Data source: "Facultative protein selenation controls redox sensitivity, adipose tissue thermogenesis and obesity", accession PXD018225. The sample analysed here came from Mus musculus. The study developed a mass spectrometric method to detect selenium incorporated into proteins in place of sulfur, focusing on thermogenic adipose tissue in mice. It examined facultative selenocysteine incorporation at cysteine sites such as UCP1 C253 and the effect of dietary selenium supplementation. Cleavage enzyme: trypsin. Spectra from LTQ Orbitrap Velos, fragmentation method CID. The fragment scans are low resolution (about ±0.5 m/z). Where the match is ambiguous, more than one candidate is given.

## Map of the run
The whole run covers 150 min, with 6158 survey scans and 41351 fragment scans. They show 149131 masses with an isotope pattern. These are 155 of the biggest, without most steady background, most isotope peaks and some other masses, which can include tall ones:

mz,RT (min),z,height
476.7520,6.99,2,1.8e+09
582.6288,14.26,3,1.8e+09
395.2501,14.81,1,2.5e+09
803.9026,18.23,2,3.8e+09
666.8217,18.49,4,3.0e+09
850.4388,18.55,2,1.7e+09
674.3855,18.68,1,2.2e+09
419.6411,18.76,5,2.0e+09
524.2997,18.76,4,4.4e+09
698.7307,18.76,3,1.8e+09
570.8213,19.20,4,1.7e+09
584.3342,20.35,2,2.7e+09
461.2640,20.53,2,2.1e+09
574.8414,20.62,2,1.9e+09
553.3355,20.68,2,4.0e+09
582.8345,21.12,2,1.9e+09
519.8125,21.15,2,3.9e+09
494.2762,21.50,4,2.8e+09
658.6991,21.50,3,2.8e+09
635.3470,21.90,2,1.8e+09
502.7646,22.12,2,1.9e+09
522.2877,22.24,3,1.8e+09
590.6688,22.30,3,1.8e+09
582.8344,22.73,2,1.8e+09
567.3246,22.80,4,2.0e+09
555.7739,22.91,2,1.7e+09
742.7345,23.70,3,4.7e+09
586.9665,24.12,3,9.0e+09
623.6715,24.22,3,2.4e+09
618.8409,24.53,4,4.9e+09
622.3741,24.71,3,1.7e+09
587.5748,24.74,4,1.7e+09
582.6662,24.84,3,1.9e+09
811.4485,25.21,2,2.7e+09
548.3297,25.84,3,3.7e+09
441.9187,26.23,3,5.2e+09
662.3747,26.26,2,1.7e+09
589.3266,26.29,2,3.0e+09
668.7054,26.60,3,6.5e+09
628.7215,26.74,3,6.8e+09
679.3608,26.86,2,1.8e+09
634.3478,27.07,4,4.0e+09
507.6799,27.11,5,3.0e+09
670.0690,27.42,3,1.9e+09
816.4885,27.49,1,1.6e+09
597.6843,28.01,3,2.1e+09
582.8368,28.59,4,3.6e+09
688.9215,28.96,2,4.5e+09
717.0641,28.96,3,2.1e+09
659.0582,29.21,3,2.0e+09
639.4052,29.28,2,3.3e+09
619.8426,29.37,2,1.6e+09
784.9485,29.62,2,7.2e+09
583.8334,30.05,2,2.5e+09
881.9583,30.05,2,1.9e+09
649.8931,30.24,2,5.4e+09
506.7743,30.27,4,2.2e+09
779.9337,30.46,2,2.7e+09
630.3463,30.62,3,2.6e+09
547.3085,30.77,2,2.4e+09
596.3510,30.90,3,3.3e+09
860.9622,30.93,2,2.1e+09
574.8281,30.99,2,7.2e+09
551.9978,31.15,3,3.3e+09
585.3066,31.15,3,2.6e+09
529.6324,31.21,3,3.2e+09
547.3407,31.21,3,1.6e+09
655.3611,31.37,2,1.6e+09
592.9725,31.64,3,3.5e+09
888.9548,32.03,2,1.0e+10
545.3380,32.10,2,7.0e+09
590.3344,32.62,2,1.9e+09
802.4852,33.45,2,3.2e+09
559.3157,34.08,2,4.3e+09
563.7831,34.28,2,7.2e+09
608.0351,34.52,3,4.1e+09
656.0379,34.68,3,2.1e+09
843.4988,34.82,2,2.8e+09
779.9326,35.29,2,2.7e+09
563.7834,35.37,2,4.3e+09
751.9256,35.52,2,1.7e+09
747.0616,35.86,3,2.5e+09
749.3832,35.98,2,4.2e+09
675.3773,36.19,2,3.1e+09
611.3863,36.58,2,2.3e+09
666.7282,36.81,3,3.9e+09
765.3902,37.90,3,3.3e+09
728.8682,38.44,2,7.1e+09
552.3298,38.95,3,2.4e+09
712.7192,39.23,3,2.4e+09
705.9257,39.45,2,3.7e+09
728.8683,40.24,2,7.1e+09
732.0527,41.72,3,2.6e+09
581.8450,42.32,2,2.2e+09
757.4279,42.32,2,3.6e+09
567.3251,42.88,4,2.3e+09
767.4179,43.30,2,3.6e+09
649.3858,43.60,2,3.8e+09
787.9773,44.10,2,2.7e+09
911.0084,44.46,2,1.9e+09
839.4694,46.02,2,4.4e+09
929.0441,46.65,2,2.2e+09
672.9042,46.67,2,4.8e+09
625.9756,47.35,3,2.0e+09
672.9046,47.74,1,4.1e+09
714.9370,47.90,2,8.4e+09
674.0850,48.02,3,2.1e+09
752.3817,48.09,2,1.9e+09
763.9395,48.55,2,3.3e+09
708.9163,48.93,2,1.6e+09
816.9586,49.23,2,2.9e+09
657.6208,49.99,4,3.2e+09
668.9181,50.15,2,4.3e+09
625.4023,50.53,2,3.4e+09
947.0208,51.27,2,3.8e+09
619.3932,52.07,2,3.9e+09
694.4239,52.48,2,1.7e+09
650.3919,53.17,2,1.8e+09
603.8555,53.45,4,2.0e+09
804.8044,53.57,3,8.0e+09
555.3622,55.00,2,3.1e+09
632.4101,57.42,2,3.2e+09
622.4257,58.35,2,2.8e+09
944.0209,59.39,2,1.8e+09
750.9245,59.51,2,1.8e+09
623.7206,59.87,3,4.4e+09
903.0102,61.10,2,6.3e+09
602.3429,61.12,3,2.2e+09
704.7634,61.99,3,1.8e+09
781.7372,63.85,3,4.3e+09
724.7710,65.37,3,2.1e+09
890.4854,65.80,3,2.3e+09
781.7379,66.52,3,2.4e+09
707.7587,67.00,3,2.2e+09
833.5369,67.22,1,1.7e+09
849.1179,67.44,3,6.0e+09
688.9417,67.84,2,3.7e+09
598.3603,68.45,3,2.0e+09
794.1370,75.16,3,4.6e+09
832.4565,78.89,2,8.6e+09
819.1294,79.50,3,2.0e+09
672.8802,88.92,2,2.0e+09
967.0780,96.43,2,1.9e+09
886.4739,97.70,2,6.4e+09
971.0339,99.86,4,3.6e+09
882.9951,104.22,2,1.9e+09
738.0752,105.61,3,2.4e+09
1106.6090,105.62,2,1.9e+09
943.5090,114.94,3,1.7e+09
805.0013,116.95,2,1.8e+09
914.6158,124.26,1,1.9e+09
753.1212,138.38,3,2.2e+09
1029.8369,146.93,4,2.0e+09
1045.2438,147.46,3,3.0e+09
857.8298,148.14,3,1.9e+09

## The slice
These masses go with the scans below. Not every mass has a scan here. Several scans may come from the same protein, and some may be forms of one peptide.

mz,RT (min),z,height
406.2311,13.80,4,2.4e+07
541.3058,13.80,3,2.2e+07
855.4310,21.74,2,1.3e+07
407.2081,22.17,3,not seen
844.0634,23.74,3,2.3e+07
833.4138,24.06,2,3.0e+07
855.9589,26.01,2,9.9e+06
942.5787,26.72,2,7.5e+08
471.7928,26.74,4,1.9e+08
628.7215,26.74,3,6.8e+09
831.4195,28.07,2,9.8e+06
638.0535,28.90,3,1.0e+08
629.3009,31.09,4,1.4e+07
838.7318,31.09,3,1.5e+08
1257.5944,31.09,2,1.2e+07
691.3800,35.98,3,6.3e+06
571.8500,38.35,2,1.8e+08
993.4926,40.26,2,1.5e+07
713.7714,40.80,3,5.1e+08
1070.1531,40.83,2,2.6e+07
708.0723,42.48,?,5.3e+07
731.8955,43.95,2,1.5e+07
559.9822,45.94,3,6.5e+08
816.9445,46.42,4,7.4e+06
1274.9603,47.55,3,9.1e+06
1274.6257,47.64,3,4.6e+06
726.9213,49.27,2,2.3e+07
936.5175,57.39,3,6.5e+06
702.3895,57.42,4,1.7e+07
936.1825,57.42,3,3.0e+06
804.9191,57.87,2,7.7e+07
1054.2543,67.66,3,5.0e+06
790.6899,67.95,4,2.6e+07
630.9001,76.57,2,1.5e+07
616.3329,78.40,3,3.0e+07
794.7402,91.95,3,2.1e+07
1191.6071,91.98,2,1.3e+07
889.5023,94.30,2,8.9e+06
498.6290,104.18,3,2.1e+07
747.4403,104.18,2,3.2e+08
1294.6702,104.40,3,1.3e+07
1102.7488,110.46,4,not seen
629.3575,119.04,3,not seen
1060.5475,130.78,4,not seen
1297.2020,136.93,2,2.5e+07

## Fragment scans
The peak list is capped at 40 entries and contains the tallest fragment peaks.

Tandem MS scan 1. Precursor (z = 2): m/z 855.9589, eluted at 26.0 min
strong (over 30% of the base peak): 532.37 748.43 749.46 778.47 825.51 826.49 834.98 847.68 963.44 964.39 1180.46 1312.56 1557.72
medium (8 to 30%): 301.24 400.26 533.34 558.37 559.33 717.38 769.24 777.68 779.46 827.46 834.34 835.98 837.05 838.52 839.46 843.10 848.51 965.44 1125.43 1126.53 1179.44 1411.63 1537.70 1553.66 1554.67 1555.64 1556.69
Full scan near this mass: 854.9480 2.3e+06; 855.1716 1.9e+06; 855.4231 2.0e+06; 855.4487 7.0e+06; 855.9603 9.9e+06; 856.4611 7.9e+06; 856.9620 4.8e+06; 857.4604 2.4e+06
Sequence: (+229.16)-AVWMMDSEK(+229.16)R
ID confidence: 0.99
Alternative assignments: none found
Protein: E3 ubiquitin-protein ligase NEDD4 (Nedd4, P46935)
Peak annotations:
301.24 → b1
400.26 → b2
532.37 → y2
558.37 → a3
717.38 → b4
748.43 → y4
963.44 → b6
1125.43 → y7
1179.44 → b8

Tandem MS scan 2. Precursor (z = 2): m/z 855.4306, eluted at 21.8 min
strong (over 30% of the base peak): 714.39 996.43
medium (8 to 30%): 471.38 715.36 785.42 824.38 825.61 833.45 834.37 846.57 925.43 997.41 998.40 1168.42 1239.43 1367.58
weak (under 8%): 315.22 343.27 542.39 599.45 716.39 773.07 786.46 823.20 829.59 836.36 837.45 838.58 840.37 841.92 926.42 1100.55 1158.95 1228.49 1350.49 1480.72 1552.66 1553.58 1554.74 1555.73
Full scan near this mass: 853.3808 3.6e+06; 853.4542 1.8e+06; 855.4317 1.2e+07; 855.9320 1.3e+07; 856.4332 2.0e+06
Sequence: (+229.16)-LQAGDAPSMGAGYSR
ID confidence: 0.99
Alternative assignments: none found
Protein: Neuron navigator 3 (Nav3, Q80TN7)
Peak annotations:
315.22 → a1
343.27 → b1
471.38 → b2
542.39 → b3
599.45 → b4
714.39 → b5
715.36 → b5 M+1
785.42 → b6
786.46 → b6 M+1
846.57 → prec-H2O 2+
925.43 → y9
926.42 → y9 M+1
996.43 → y10
997.41 → y10 M+1
1100.55 → b9
1168.42 → y12
1228.49 → b11
1239.43 → y13
1350.49 → y14-NH3
1367.58 → y14

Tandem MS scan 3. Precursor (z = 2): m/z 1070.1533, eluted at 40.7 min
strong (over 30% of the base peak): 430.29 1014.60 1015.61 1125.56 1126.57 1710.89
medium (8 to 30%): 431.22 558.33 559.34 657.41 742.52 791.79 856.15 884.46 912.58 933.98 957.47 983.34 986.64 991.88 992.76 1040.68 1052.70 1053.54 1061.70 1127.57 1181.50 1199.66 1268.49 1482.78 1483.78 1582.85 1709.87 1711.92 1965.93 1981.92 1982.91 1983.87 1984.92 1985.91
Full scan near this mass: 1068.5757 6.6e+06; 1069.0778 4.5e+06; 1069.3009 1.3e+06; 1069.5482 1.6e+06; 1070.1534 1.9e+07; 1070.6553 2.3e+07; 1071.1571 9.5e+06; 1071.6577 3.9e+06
Sequence: (+229.16)-SLQVK(+229.16)PSPVLSDGVVR
ID confidence: 0.99
Alternative assignments: none found
Protein: G-rich sequence factor 1 (Grsf1, Q8C5Q4)
Peak annotations:
430.29 → y4 or b2
558.33 → b3
657.41 → b4
791.79 → y13 2+
983.34 → b15 2+
986.64 → a5
1014.60 → b5
1125.56 → y11
1181.50 → b7-NH3
1482.78 → y12
1709.87 → y14 or b12

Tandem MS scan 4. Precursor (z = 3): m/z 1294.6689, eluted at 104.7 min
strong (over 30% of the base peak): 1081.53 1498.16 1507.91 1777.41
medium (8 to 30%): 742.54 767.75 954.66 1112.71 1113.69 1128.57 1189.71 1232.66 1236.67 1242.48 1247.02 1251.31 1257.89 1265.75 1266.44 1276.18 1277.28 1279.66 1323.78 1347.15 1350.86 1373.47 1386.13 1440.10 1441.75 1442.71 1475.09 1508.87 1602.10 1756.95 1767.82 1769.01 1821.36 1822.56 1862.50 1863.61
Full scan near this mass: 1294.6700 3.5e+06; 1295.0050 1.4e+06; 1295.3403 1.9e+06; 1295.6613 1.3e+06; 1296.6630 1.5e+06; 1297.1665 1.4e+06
Sequence: (+229.16)-VPMN(+0.98)GFAELYGSNGPQSFTVEQWGTPDK(+229.16)LPR
ID confidence: 0.40
Alternative assignments: (+229.16)-VPMNGFAELYGSNGPQSFTVEQWGTPDK(+229.16)LPR selected as M+1 0.20; none of these 0.40
Protein: E3 ubiquitin-protein ligase NEDD4 (Nedd4, P46935), if the peptide is right
Peak annotations for the leading candidate:
742.54 → y4
954.66 → y6
1112.71 → y8
1189.71 → b9
1265.75 → y21 2+
1347.15 → y22 2+
1386.13 → b23 2+
1777.41 → y30 2+

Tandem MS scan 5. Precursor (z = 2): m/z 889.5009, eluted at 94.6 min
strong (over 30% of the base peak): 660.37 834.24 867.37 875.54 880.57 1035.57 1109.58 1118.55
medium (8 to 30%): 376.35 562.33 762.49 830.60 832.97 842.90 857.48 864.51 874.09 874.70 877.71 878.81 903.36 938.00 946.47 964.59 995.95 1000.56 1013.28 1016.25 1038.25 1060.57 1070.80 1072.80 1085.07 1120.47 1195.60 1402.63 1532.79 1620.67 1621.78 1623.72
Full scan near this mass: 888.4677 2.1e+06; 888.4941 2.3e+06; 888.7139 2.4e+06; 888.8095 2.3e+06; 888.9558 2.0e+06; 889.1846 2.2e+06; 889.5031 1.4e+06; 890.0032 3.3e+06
Sequence: (+229.16)-VSEDGWISLWK(+229.16)
ID confidence: 0.99
Alternative assignments: none found
Protein: Mitochondrial glutathione transporter SLC25A40 (Slc25a40, Q8BGP6)
Peak annotations:
376.35 → y1
562.33 → y2
660.37 → b4
762.49 → y4
857.48 → y5-H2O
875.54 → y5
880.57 → prec-H2O 2+
903.36 → b6
1016.25 → b7
1118.55 → y7
1402.63 → b10

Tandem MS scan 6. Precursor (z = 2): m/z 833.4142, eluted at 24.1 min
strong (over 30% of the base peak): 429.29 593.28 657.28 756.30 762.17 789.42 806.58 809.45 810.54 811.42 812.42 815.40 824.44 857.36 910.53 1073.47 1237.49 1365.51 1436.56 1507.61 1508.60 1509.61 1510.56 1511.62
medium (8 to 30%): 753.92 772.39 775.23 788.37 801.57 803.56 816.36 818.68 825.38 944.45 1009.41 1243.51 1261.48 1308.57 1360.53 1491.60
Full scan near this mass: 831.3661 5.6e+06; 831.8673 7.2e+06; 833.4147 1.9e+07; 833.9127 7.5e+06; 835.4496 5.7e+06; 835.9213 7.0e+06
Sequence: (+229.16)-AGAC(+125.05)VTSESTVMR
ID confidence: 0.99
Alternative assignments: none found
Protein: Protein adenylyltransferase SelO, mitochondrial (Selenoo, Q9DBC0)
Peak annotations:
429.29 → b3
593.28 → y5
657.28 → b4
756.30 → b5
809.45 → y7
824.44 → prec-H2O 2+
857.36 → b6
910.53 → y8
944.45 → b7
1009.41 → y9
1073.47 → b8
1237.49 → y10
1243.51 → b10-H2O
1261.48 → b10
1308.57 → y11
1360.53 → b11
1365.51 → y12
1491.60 → b12

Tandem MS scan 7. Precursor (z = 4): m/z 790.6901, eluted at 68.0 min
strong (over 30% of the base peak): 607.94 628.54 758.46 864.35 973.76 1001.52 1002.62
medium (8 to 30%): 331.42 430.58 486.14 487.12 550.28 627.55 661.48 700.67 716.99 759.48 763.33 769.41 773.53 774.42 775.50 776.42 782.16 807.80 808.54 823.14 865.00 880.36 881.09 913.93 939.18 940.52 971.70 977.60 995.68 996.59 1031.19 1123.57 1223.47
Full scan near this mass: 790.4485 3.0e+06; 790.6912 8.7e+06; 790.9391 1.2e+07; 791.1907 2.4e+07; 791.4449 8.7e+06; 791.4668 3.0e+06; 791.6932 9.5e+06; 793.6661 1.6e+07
Sequence: (+229.16)-DK(+229.16)GVLQDGEDVLVNVNMVDK(+229.16)ER
ID confidence: 0.99
Alternative assignments: none found
Protein: U4/U6.U5 tri-snRNP-associated protein 1 (Sart1, Q9Z315)
Peak annotations:
331.42 → y3 2+
550.28 → b6 2+
607.94 → b7 2+
661.48 → y3
716.99 → y10 2+
758.46 → b10 2+
773.53 → y11 2+
807.80 → b11 2+
823.14 → y12 2+
864.35 → b12 2+
880.36 → y13 2+
913.93 → b13 2+
971.70 → b5
973.76 → y15 2+
1031.19 → y16 2+

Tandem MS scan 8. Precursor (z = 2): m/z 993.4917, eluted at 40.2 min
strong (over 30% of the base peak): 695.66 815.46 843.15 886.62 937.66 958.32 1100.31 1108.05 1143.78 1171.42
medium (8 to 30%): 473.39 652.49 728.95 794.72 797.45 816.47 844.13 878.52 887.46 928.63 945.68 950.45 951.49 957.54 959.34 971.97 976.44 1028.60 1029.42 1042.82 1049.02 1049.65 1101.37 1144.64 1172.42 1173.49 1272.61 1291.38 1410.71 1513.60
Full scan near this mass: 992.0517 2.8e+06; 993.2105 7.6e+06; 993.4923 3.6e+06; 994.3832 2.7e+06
Sequence: (+42.01)-MEDSAPDAVAAAPSGTPK(+229.16)
ID confidence: 0.90
Alternative assignments: none found
Protein: GRIP and coiled-coil domain-containing protein 2 (Gcc2, Q8CHG3)
Peak annotations:
473.39 → y2
797.45 → y6-H2O
815.46 → y6
816.47 → y6 M+1
886.62 → y7
887.46 → y7 M+1
957.54 → y8
958.32 → b9
959.34 → b9 M+1
1028.60 → y9
1029.42 → b10
1100.31 → b11
1101.37 → b11 M+1
1171.42 → b12
1172.42 → b12 M+1
1410.71 → y13
1513.60 → b16

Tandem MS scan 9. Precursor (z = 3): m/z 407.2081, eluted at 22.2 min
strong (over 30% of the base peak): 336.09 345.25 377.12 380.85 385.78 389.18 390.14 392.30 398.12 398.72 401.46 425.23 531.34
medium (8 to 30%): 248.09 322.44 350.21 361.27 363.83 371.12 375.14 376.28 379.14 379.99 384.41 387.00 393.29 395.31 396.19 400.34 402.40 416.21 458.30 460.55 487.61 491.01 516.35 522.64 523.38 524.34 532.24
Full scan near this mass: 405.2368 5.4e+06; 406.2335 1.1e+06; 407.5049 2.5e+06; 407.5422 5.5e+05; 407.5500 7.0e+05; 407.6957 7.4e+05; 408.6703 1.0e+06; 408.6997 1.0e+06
Sequence: no peptide assigned

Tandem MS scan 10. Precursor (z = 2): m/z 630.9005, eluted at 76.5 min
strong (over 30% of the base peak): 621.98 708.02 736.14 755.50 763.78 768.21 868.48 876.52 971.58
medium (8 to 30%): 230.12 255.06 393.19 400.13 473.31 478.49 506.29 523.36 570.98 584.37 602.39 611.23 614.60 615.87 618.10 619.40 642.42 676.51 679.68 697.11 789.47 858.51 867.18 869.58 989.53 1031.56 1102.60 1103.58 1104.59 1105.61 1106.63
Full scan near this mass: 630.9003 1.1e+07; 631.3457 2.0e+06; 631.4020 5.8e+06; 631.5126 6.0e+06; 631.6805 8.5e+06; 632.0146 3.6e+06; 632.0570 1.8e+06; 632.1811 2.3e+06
Sequence: (+229.16)-YLLGLSLPR
ID confidence: 0.99
Alternative assignments: none found
Protein: Sulfate transporter (Slc26a2, Q62273)
Peak annotations:
255.06 → y2-NH3
393.19 → b1
506.29 → b2
602.39 → b3-NH3
619.40 → b3
621.98 → prec-H2O 2+
642.42 → y6
676.51 → b4
755.50 → y7
789.47 → b5
858.51 → b6-H2O
868.48 → y8
869.58 → y8 M+1
876.52 → b6
971.58 → b7-H2O
989.53 → b7

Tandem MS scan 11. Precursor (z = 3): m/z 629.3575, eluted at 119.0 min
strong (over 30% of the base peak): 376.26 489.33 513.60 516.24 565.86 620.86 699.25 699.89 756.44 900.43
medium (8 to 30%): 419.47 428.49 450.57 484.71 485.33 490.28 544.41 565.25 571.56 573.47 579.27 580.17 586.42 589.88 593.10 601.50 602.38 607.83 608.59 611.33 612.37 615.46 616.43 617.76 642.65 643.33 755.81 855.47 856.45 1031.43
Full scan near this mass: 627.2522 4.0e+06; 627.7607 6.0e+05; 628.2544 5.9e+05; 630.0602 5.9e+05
Sequence: not identified

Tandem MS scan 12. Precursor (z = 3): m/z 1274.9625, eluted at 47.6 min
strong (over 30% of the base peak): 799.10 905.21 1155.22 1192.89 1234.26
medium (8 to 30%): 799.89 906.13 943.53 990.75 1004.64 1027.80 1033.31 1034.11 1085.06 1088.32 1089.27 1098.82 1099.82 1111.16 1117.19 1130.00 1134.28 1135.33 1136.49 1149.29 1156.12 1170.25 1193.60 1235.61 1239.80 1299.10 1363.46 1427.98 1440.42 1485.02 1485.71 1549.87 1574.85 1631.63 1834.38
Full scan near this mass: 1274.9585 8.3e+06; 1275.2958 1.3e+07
Sequence: (+229.16)-K(+229.16)SPATPQAK(+229.16)PDGAAGMAAEEEEDEYSGGLC(+125.05) selected as M+1
ID confidence: 0.99
Alternative assignments: none found
Protein: Gamma-soluble NSF attachment protein (Napg, Q9CWZ7)
Peak annotations:
799.10 → b9 2+
905.21 → b11 2+
943.53 → b5
990.75 → b23 3+
1004.64 → b14 2+
1033.31 → b15 2+
1098.82 → b16 2+
1117.19 → b26 3+
1134.28 → b17 2+
1155.22 → b28 3+
1192.89 → b29 3+
1234.26 → b19 2+
1239.80 → b8
1299.10 → b20 2+
1363.46 → b21 2+
1427.98 → b22 2+
1440.42 → y25 2+
1485.71 → b23 2+
1549.87 → b24 2+
1574.85 → y28 2+
1631.63 → b25 2+

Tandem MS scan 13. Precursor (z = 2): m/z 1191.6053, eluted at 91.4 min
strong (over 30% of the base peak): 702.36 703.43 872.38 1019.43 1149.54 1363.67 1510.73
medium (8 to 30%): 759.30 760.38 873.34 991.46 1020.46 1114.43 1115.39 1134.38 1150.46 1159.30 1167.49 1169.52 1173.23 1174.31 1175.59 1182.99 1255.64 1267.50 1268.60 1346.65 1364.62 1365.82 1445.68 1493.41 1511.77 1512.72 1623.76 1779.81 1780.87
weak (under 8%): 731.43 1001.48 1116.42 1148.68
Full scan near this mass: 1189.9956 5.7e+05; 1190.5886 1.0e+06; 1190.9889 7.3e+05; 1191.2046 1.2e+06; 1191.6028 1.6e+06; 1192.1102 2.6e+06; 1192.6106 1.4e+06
Sequence: (+229.16)-ATC(+125.05)ELFPNQSFLASGSSIR
ID confidence: 0.90
Alternative assignments: none found
Protein: Septin-10 (Septin10, Q8C650)
Peak annotations:
731.43 → a4
759.30 → b4
760.38 → b4 M+1
872.38 → b5
873.34 → b5 M+1
991.46 → a6
1001.48 → b6-H2O
1019.43 → b6
1020.46 → b6 M+1
1346.65 → y13-NH3
1363.67 → y13
1364.62 → y13 M+1
1445.68 → b10
1510.73 → y14
1511.77 → y14 M+1
1623.76 → y15

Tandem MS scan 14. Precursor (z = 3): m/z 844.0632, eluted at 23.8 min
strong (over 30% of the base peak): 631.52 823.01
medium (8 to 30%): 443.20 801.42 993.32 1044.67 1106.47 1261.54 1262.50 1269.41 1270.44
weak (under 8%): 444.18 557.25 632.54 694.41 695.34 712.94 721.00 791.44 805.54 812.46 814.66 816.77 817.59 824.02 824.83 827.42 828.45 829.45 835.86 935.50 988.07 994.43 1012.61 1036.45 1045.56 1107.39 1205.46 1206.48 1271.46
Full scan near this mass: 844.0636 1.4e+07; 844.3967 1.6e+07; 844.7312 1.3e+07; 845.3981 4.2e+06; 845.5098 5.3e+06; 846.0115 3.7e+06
Sequence: (+229.16)-DM(+15.99)GSC(+125.05)EIYPQTIQHNPNGR
ID confidence: 0.90
Alternative assignments: none found
Protein: Coatomer subunit beta' (Copb2, O55029)
Peak annotations:
443.20 → y4
444.18 → y4 M+1
557.25 → y5
631.52 → y11 2+
694.41 → y6
695.34 → y6 M+1
712.94 → y12 2+
935.50 → y8
993.32 → b6
994.43 → b6 M+1
1036.45 → y9
1044.67 → b15 2+
1106.47 → b7
1107.39 → b7 M+1
1261.54 → y11
1262.50 → y11 M+1
1269.41 → b8
1270.44 → b8 M+1

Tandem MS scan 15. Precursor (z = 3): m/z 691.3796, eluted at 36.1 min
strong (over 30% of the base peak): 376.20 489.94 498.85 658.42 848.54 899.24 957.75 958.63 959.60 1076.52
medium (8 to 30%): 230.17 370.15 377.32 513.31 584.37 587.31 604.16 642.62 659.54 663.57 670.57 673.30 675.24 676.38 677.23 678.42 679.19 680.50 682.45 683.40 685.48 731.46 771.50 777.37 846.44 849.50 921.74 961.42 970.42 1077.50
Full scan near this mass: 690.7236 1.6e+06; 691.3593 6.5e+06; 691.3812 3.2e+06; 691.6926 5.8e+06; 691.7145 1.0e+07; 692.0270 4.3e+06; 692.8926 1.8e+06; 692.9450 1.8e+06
Sequence: (+229.16)-DLEALQAQQDFAHK(+229.16)
ID confidence: 0.99
Alternative assignments: none found
Protein: GRIP and coiled-coil domain-containing protein 2 (Gcc2, Q8CHG3)
Peak annotations:
376.20 → y1
513.31 → y2
584.37 → y3
587.31 → b3 or y8 2+
658.42 → b4
659.54 → b4 M+1
685.48 → prec-H2O 3+
731.46 → y4
771.50 → b5
846.44 → y5
899.24 → b6
970.42 → b7

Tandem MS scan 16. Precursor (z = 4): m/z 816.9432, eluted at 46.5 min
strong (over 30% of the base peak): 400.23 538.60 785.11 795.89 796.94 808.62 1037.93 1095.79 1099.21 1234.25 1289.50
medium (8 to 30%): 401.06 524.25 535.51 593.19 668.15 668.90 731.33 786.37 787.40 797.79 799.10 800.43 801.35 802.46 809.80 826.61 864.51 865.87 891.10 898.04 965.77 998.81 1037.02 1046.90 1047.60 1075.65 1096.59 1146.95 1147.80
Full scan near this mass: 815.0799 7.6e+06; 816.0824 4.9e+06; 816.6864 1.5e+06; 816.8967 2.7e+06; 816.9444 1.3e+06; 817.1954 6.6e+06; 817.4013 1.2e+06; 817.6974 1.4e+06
Sequence: (+229.16)-K(+229.16)PDYLPYAEDESVDDLAQQK(+229.16)PR
ID confidence: 0.90
Alternative assignments: none found
Protein: U4/U6.U5 tri-snRNP-associated protein 1 (Sart1, Q9Z315)
Peak annotations:
400.23 → b3 2+
535.51 → y7 2+
538.60 → b5 2+
593.19 → y8 2+
799.10 → y12-H2O 2+
865.87 → y13 2+
965.77 → y15 2+
998.81 → b20 3+
1046.90 → y16 2+
1075.65 → b5
1095.79 → y17 2+

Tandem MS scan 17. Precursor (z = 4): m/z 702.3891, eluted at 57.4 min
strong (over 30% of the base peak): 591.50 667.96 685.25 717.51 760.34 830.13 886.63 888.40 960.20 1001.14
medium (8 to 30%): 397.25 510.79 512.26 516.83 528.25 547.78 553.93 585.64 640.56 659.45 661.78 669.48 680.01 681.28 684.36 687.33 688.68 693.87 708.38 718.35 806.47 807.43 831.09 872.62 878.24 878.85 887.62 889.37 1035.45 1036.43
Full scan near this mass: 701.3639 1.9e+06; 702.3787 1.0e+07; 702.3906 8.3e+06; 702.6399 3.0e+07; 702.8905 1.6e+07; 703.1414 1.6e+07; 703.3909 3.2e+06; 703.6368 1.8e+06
Sequence: (+229.16)-VIVQHPETVGSGPQLFQTFTVHR
ID confidence: 0.99
Alternative assignments: none found
Protein: BTB/POZ domain-containing protein KCTD3 (Kctd3, Q8BFX3)
Peak annotations:
512.26 → y4
516.83 → b7 2+
659.45 → y5
667.96 → y18 3+
669.48 → b4
680.01 → b11-H2O 2+
687.33 → y11 2+
708.38 → b12-H2O 2+
717.51 → b12 2+
760.34 → y6
806.47 → b5
807.43 → b5 M+1
830.13 → b14 2+
886.63 → b15 2+
888.40 → y7
889.37 → y7 M+1
960.20 → b16 2+
1001.14 → y18 2+
1035.45 → y8
1036.43 → y8 M+1

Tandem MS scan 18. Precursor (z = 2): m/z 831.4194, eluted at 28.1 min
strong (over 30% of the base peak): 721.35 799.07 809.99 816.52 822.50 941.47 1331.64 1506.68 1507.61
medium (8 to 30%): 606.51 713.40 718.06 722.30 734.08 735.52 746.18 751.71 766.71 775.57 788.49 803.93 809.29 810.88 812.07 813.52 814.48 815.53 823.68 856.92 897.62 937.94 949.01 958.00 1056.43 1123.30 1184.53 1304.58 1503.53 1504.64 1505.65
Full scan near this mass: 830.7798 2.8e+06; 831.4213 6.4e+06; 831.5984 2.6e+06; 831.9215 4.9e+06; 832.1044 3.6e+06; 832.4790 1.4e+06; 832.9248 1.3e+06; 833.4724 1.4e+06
Sequence: (+229.16)-TFQDC(+125.05)YSSK(+229.16)
ID confidence: 0.99
Alternative assignments: none found
Protein: Enoyl-CoA hydratase, mitochondrial (Echs1, Q8BH95)
Peak annotations:
713.40 → y4
721.35 → b4
722.30 → b4 M+1
822.50 → prec-H2O 2+
941.47 → y5
1056.43 → y6
1184.53 → y7
1331.64 → y8

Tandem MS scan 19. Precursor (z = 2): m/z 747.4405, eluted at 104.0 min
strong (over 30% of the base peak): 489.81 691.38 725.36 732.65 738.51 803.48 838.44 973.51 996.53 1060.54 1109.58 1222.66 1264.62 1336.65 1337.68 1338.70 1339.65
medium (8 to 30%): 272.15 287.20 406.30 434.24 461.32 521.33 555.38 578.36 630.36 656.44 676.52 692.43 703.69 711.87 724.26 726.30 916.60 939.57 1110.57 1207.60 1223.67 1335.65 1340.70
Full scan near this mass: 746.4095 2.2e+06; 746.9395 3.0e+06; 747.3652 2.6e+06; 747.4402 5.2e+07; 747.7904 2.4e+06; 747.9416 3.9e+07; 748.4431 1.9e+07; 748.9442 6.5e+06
Sequence: (+229.16)-GFSGLFTGLIPR
ID confidence: 0.99
Alternative assignments: none found
Protein: Mitochondrial glutathione transporter SLC25A40 (Slc25a40, Q8BGP6)
Peak annotations:
272.15 → y2
287.20 → b1
406.30 → a2
434.24 → b2
521.33 → b3
555.38 → y5
578.36 → b4
656.44 → y6
691.38 → b5
692.43 → b5 M+1
738.51 → prec-H2O 2+
803.48 → y7
838.44 → b6
916.60 → y8
939.57 → b7
973.51 → y9
996.53 → b8
1060.54 → y10
1109.58 → b9
1110.57 → b9 M+1
1207.60 → y11
1222.66 → b10
1223.67 → b10 M+1

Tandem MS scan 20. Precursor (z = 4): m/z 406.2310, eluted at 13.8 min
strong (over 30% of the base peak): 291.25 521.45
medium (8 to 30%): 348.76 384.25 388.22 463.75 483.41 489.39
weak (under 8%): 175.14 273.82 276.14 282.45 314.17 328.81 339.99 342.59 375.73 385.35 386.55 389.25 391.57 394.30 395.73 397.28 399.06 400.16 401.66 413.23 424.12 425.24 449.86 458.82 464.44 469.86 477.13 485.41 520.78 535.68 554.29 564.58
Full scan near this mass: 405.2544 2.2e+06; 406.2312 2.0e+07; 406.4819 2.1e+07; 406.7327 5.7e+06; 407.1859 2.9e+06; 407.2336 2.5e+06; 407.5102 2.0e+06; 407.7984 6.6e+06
Sequence: (+229.16)-RANILEDSYRR
ID confidence: 0.99
Alternative assignments: none found
Protein: E3 ubiquitin-protein ligase NEDD4 (Nedd4, P46935)
Peak annotations:
175.14 → y1
291.25 → y4 2+
348.76 → y5 2+
463.75 → b6 2+
483.41 → b10 3+
521.45 → b7 2+

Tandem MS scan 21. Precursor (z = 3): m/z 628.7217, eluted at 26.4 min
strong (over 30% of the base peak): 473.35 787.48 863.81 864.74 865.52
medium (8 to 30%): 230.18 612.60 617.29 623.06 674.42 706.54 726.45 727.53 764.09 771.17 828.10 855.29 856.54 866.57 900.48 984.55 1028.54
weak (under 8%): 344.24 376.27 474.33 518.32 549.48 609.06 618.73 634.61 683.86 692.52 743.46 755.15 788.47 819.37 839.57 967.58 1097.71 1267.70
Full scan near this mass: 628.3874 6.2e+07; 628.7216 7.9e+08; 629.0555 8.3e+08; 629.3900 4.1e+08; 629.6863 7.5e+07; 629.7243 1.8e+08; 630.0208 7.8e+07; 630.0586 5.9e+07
Sequence: (+229.16)-NSSVGLIQLNRPK(+229.16)
ID confidence: 0.99
Alternative assignments: none found
Protein: Enoyl-CoA hydratase, mitochondrial (Echs1, Q8BH95)
Peak annotations:
344.24 → b1
376.27 → y1
473.35 → y2
474.33 → y2 M+1
518.32 → b3
549.48 → y7 2+
617.29 → b4
623.06 → prec-H2O 3+
634.61 → y9 2+
674.42 → b5
683.86 → y10 2+
706.54 → b11 2+
726.45 → y4-NH3
727.53 → y11 2+
743.46 → y4
755.15 → b12 2+
771.17 → y12 2+
787.48 → b6
788.47 → b6 M+1
839.57 → y5-NH3
856.54 → y5
900.48 → b7
967.58 → y6-NH3
984.55 → y6
1028.54 → b8
1097.71 → y7
1267.70 → y9

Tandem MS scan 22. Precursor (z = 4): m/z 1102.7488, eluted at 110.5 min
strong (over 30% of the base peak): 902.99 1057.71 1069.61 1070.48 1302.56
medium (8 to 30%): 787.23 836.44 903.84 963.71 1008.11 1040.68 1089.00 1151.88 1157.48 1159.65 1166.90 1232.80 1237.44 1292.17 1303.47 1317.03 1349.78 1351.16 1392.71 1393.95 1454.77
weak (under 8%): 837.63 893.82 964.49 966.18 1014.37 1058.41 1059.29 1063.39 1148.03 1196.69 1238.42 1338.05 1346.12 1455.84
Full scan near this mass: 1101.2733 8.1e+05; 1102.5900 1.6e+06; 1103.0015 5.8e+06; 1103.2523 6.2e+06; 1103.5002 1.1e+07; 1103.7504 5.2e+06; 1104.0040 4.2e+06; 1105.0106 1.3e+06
Sequence: (+229.16)-LGLGIDEDDPTVDDTSAAVTEEMPPLEGDDDTSRMEEVD
ID confidence: 0.60
Alternative assignments: none of these 0.40
Protein: Heat shock protein HSP 90-alpha (Hsp90aa1, P07901), if the peptide is right
Peak annotations:
902.99 → y16 2+
1008.11 → b18 2+
1057.71 → b19 2+
1063.39 → y9-H2O
1148.03 → y20 2+
1157.48 → b9
1196.69 → y10
1237.44 → b22 2+
1302.56 → b23 2+
1351.16 → b24 2+
1454.77 → b12
1455.84 → b12 M+1

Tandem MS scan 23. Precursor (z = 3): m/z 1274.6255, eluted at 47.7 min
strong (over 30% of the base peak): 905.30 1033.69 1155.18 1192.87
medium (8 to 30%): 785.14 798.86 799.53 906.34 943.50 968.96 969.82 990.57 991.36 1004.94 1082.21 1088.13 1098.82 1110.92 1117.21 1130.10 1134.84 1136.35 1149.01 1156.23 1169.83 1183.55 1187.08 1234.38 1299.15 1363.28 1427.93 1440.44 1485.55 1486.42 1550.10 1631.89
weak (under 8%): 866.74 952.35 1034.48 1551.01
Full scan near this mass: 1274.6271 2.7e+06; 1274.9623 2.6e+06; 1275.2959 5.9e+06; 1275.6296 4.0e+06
Sequence: (+229.16)-K(+229.16)SPATPQAK(+229.16)PDGAAGMAAEEEEDEYSGGLC(+125.05)
ID confidence: 0.90
Alternative assignments: none found
Protein: Gamma-soluble NSF attachment protein (Napg, Q9CWZ7)
Peak annotations:
905.30 → b11 2+
943.50 → b5
952.35 → b22 3+
1004.94 → b14 2+
1088.13 → b25 3+
1098.82 → b16 2+
1117.21 → b26 3+
1155.18 → b28 3+
1169.83 → b18 2+
1192.87 → b29 3+
1234.38 → b19 2+
1299.15 → b20 2+
1363.28 → b21 2+
1427.93 → b22 2+
1440.44 → y25 2+
1485.55 → b23 2+
1550.10 → b24 2+

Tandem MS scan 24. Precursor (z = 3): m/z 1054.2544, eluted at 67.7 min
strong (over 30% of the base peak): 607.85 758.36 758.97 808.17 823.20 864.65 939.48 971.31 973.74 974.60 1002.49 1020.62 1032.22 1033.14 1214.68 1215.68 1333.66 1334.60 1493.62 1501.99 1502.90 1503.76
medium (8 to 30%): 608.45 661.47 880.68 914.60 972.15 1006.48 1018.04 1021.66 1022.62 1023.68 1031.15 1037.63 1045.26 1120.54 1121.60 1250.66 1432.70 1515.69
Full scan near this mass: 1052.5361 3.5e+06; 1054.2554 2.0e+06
Sequence: (+229.16)-DK(+229.16)GVLQDGEDVLVNVNMVDK(+229.16)ER selected as M+1
ID confidence: 0.99
Alternative assignments: none found
Protein: U4/U6.U5 tri-snRNP-associated protein 1 (Sart1, Q9Z315)
Peak annotations:
607.85 → b7 2+
661.47 → y3
758.36 → b10 2+ or y4-H2O
808.17 → b11 2+
823.20 → y12 2+
864.65 → b12 2+
880.68 → y13 2+
939.48 → y21 3+
971.31 → b14 2+
973.74 → y15 2+
1006.48 → y6
1020.62 → b15 2+
1031.15 → y16 2+
1120.54 → y7
1121.60 → y7 M+1
1214.68 → b7
1215.68 → b7 M+1
1250.66 → b19 2+
1333.66 → y9
1334.60 → y9 M+1
1432.70 → y10
1493.62 → b21 2+
1515.69 → b10

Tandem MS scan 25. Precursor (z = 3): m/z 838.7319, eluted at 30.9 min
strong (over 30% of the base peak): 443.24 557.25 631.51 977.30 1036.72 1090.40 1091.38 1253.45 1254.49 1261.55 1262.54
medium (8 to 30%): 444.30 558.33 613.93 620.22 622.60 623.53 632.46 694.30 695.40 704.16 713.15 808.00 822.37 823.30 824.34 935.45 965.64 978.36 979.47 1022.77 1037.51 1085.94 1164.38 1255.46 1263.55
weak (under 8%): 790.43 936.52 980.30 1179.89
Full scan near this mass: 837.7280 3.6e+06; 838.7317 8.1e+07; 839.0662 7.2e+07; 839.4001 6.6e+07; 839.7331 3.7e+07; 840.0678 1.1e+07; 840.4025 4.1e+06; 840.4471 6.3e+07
Against scan 14, this peptide measures about 15.99 Da lighter. Shared peaks include scan 14's y4, y5, y6, y8, y11, y11 2+ and y12 2+. Shifted by that mass, divided by the ion's charge: scan 14's b6 to 977.30, b7 to 1090.40, b8 to 1253.45, b15 2+ to 1036.72.
Sequence: (+229.16)-DMGSC(+125.05)EIYPQTIQHNPNGR
ID confidence: 0.99
Alternative assignments: none found
Protein: Coatomer subunit beta' (Copb2, O55029)
Peak annotations:
443.24 → y4
444.30 → y4 M+1
557.25 → y5
558.33 → y5 M+1
620.22 → b4
631.51 → y11 2+
694.30 → y6
695.40 → y6 M+1
713.15 → y12 2+
790.43 → b11 2+
822.37 → y7
823.30 → y7 M+1
935.45 → y8
936.52 → y8 M+1
977.30 → b6
978.36 → b6 M+1
1036.72 → b15 2+
1085.94 → y18 2+
1090.40 → b7
1091.38 → b7 M+1
1253.45 → b8
1254.49 → b8 M+1
1261.55 → y11

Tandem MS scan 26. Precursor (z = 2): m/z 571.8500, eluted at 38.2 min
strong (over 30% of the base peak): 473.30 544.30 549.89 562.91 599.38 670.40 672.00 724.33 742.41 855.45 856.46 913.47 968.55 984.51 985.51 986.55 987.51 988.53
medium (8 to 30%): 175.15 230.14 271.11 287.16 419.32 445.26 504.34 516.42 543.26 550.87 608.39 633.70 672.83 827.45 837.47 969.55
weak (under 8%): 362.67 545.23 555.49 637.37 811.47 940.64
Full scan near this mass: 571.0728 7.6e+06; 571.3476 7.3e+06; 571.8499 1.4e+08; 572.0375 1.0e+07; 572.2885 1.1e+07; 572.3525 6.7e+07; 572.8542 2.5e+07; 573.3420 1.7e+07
Sequence: (+229.16)-GWAPTILR
ID confidence: 0.99
Alternative assignments: none found
Protein: Mitochondrial glutathione transporter SLC25A40 (Slc25a40, Q8BGP6)
Peak annotations:
175.15 → y1
271.11 → y2-NH3
287.16 → b1
445.26 → a2
473.30 → b2
516.42 → a3
544.30 → b3
545.23 → b3 M+1
562.91 → prec-H2O 2+
599.38 → y5
670.40 → y6
724.33 → b5-H2O
742.41 → b5
827.45 → a6
837.47 → b6-H2O
855.45 → b6
856.46 → y7
940.64 → a7
968.55 → b7
969.55 → b7 M+1

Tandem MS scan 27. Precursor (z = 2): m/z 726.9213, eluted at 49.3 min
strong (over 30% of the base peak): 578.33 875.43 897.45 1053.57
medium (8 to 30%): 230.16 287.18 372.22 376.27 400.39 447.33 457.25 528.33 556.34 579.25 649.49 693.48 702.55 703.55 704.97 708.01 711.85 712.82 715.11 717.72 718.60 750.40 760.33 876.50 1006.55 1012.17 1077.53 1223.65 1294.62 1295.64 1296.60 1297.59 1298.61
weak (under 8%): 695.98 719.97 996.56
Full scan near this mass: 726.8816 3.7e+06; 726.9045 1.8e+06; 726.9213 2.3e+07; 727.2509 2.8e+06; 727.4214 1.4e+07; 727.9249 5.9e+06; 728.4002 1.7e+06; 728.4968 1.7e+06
Sequence: (+229.16)-GIGVFGDMAK(+229.16)
ID confidence: 0.99
Alternative assignments: none found
Protein: Methionine--tRNA ligase, cytoplasmic (Mars1, Q68FL6)
Peak annotations:
287.18 → b1
372.22 → a2
376.27 → y1
400.39 → b2
447.33 → y2
457.25 → b3
528.33 → a4
556.34 → b4
578.33 → y3
579.25 → y3 M+1
693.48 → y4
703.55 → b5
717.72 → prec-H2O 2+
750.40 → y5
760.33 → b6
875.43 → b7
876.50 → b7 M+1
897.45 → y6
996.56 → y7
1006.55 → b8
1053.57 → y8
1077.53 → b9

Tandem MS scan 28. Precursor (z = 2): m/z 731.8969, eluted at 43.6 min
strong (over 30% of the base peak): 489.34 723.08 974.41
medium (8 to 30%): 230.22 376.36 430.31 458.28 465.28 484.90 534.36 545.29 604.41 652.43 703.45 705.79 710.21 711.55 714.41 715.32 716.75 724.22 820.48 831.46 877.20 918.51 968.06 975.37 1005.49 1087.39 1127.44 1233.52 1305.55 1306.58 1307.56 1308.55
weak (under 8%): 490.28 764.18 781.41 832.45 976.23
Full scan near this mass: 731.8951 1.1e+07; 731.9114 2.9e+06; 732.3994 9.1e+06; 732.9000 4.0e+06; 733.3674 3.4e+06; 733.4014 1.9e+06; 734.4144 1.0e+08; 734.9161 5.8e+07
Sequence: (+229.16)-C(+125.05)SWQDLK(+229.16)
ID confidence: 0.80
Alternative assignments: none of these 0.20
Protein: Serine/arginine-rich splicing factor 6 (Srsf6, Q3TWW8) (or a close relative), if the peptide is right
Peak annotations:
376.36 → y1
430.31 → a1
458.28 → b1
489.34 → y2
490.28 → y2 M+1
545.29 → b2
604.41 → y3
703.45 → a3
714.41 → y4-H2O
723.08 → prec-H2O 2+
918.51 → y5
974.41 → b5
975.37 → b5 M+1
1005.49 → y6
1087.39 → b6

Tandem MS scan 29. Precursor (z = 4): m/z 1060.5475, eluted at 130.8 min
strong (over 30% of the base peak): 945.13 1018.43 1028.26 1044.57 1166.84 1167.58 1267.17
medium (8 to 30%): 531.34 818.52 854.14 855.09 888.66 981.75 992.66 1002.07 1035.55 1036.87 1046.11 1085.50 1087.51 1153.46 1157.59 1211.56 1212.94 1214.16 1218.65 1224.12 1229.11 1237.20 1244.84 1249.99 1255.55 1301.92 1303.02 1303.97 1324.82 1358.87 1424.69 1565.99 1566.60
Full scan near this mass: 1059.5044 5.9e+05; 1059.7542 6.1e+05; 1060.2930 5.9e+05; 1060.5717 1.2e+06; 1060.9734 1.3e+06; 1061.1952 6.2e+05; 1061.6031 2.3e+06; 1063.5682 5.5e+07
Sequence: (+229.16)-SVDLHPTEPWMLASLYNGSVC(+125.05)VWNHETQTLVK(+229.16) selected as M+1
ID confidence: 0.70
Alternative assignments: (+229.16)-SVDLHPTEPWMLASLYN(+0.98)GSVC(+125.05)VWNHETQTLVK(+229.16) 0.15; (+229.16)-SVDLHPTEPWMLASLYNGSVC(+125.05)VWN(+0.98)HETQTLVK(+229.16) 0.05; none of these 0.10
Protein: Coatomer subunit beta' (Copb2, O55029)
Peak annotations for the leading candidate:
531.34 → b3
818.52 → b12 2+
854.14 → b13 2+
1028.26 → y15 2+
1035.55 → b16 2+
1044.57 → y24 3+
1085.50 → y16 2+
1087.51 → y25 3+
1153.46 → y27 3+
1157.59 → y17-H2O 2+
1166.84 → y17 2+
1167.58 → y8-NH3
1214.16 → b20 2+ or y18-H2O 2+
1255.55 → b30 3+
1358.87 → y21 2+
1424.69 → y22 2+
1565.99 → y24 2+

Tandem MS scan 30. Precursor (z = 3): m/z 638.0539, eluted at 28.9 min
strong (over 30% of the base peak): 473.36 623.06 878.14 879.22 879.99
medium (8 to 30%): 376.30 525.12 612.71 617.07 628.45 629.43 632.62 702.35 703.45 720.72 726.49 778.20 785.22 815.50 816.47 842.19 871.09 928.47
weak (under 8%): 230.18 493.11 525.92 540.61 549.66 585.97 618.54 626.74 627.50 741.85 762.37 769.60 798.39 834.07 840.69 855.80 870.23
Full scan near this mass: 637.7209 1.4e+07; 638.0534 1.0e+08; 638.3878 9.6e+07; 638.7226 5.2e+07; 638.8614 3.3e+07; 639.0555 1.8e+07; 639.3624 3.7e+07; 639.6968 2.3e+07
Sequence: (+229.16)-NSS(+27.99)VGLIQLNRPK(+229.16)
ID confidence: 0.50
Alternative assignments: (+229.16)-NS(+27.99)SVGLIQLNRPK(+229.16) 0.35; none of these 0.15
Protein: Enoyl-CoA hydratase, mitochondrial (Echs1, Q8BH95)
Peak annotations for the leading candidate:
376.30 → y1
473.36 → y2
493.11 → y6 2+
549.66 → y7 2+
629.43 → y3
702.35 → b5
720.72 → b11 2+
726.49 → y4-NH3
785.22 → y12 2+
798.39 → b6-NH3
815.50 → b6
928.47 → b7

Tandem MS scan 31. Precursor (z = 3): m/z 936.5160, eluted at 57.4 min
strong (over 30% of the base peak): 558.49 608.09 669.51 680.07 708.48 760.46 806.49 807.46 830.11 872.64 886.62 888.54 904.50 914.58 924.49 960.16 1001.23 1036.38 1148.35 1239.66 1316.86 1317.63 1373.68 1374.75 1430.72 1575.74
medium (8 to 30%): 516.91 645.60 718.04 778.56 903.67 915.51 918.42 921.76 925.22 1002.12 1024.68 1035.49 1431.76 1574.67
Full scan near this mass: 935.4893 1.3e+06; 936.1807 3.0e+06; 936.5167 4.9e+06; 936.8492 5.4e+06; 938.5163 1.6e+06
Sequence: (+229.16)-VIVQHPETVGSGPQLFQTFTVHR selected as M+1
ID confidence: 0.99
Alternative assignments: none found
Protein: BTB/POZ domain-containing protein KCTD3 (Kctd3, Q8BFX3)
Peak annotations:
516.91 → b7 2+
645.60 → b10 2+
669.51 → b4
680.07 → b11-H2O 2+
708.48 → b12-H2O 2+
760.46 → y6
778.56 → a5
806.49 → b5
807.46 → b5 M+1
830.11 → b14 2+
886.62 → b15 2+
888.54 → y7
903.67 → b6
960.16 → b16 2+
1001.23 → y18 2+
1035.49 → y8
1148.35 → b19 2+ or y9
1239.66 → y22 2+
1316.86 → b22 2+
1373.68 → y11
1374.75 → y11 M+1
1430.72 → y12
1431.76 → y12 M+1
1574.67 → y14

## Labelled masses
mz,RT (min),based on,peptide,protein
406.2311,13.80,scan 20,(+229.16)-RANILEDSYRR,Nedd4
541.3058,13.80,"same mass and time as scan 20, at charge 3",(+229.16)-RANILEDSYRR,Nedd4
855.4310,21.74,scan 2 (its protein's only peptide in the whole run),(+229.16)-LQAGDAPSMGAGYSR,Nav3 (rests on one peptide)
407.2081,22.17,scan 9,unknown,-
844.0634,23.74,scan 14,(+229.16)-DM(+15.99)GSC(+125.05)EIYPQTIQHNPNGR,Copb2
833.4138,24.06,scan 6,(+229.16)-AGAC(+125.05)VTSESTVMR,Selenoo
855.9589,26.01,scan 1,(+229.16)-AVWMMDSEK(+229.16)R,Nedd4
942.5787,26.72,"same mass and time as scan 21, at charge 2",(+229.16)-NSSVGLIQLNRPK(+229.16),Echs1
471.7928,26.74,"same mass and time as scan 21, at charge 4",(+229.16)-NSSVGLIQLNRPK(+229.16),Echs1
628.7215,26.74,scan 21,(+229.16)-NSSVGLIQLNRPK(+229.16),Echs1
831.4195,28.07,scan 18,(+229.16)-TFQDC(+125.05)YSSK(+229.16),Echs1
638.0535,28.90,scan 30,(+229.16)-NSS(+27.99)VGLIQLNRPK(+229.16) (site uncertain),Echs1
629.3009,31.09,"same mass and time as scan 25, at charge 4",(+229.16)-DMGSC(+125.05)EIYPQTIQHNPNGR,Copb2
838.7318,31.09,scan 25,(+229.16)-DMGSC(+125.05)EIYPQTIQHNPNGR,Copb2
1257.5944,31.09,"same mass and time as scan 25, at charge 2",(+229.16)-DMGSC(+125.05)EIYPQTIQHNPNGR,Copb2
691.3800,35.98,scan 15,(+229.16)-DLEALQAQQDFAHK(+229.16),Gcc2
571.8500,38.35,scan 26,(+229.16)-GWAPTILR,Slc25a40
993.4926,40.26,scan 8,(+42.01)-MEDSAPDAVAAAPSGTPK(+229.16),Gcc2
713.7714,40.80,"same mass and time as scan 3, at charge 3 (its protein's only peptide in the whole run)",(+229.16)-SLQVK(+229.16)PSPVLSDGVVR,Grsf1 (rests on one peptide)
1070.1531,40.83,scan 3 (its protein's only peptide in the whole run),(+229.16)-SLQVK(+229.16)PSPVLSDGVVR,Grsf1 (rests on one peptide)
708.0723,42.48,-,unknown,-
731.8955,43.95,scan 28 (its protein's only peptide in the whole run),(+229.16)-C(+125.05)SWQDLK(+229.16) (uncertain),"Srsf6 (or a close relative), if the peptide is right (rests on one peptide)"
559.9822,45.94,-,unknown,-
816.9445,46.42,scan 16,(+229.16)-K(+229.16)PDYLPYAEDESVDDLAQQK(+229.16)PR,Sart1
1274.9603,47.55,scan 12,(+229.16)-K(+229.16)SPATPQAK(+229.16)PDGAAGMAAEEEEDEYSGGLC(+125.05) selected as M+1,Napg
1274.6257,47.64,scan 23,(+229.16)-K(+229.16)SPATPQAK(+229.16)PDGAAGMAAEEEEDEYSGGLC(+125.05),Napg
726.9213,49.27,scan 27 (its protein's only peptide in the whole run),(+229.16)-GIGVFGDMAK(+229.16),Mars1 (rests on one peptide)
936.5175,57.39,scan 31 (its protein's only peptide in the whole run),(+229.16)-VIVQHPETVGSGPQLFQTFTVHR selected as M+1,Kctd3 (rests on one peptide)
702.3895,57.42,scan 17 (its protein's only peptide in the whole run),(+229.16)-VIVQHPETVGSGPQLFQTFTVHR,Kctd3 (rests on one peptide)
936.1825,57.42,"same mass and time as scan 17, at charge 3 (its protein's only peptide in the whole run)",(+229.16)-VIVQHPETVGSGPQLFQTFTVHR,Kctd3 (rests on one peptide)
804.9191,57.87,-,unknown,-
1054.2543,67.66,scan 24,(+229.16)-DK(+229.16)GVLQDGEDVLVNVNMVDK(+229.16)ER selected as M+1,Sart1
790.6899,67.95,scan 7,(+229.16)-DK(+229.16)GVLQDGEDVLVNVNMVDK(+229.16)ER,Sart1
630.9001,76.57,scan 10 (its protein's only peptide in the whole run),(+229.16)-YLLGLSLPR,Slc26a2 (rests on one peptide)
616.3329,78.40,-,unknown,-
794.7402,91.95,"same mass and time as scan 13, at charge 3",(+229.16)-ATC(+125.05)ELFPNQSFLASGSSIR,Septin10
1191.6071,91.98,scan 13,(+229.16)-ATC(+125.05)ELFPNQSFLASGSSIR,Septin10
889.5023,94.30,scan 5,(+229.16)-VSEDGWISLWK(+229.16),Slc25a40
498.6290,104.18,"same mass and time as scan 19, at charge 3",(+229.16)-GFSGLFTGLIPR,Slc25a40
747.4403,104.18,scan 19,(+229.16)-GFSGLFTGLIPR,Slc25a40
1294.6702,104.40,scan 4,(+229.16)-VPMN(+0.98)GFAELYGSNGPQSFTVEQWGTPDK(+229.16)LPR (only a guess),"Nedd4, if the peptide is right"
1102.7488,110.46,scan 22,(+229.16)-LGLGIDEDDPTVDDTSAAVTEEMPPLEGDDDTSRMEEVD (uncertain),"Hsp90aa1, if the peptide is right"
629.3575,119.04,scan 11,unknown,-
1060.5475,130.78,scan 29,(+229.16)-SVDLHPTEPWMLASLYNGSVC(+125.05)VWNHETQTLVK(+229.16) selected as M+1 (uncertain),Copb2
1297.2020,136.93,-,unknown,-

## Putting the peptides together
- Scans 1 and 20: 2 peptides of E3 ubiquitin-protein ligase NEDD4 (Nedd4, P46935). These scans cover residues 536-546 and 798-807 of its 887 residues. Scan 4 may belong here too.
- Scans 5, 19 and 26: 3 peptides of Mitochondrial glutathione transporter SLC25A40 (Slc25a40, Q8BGP6). These scans cover residues 188-206 and 296-307 of its 337 residues.
- Scans 7, 16 and 24: 2 peptides of U4/U6.U5 tri-snRNP-associated protein 1 (Sart1, Q9Z315). These scans cover residues 278-299 and 310-331 of its 806 residues.
- Scans 8 and 15: 2 peptides of GRIP and coiled-coil domain-containing protein 2 (Gcc2, Q8CHG3). These scans cover residues 1-18 and 699-712 of its 1680 residues.
- Scans 14, 25 and 29: 2 peptides of Coatomer subunit beta' (Copb2, O55029). These scans cover residues 20-51 and 347-365 of its 905 residues.
- Scans 18, 21 and 30: 2 peptides of Enoyl-CoA hydratase, mitochondrial (Echs1, Q8BH95). These scans cover residues 44-56 and 107-115 of its 290 residues.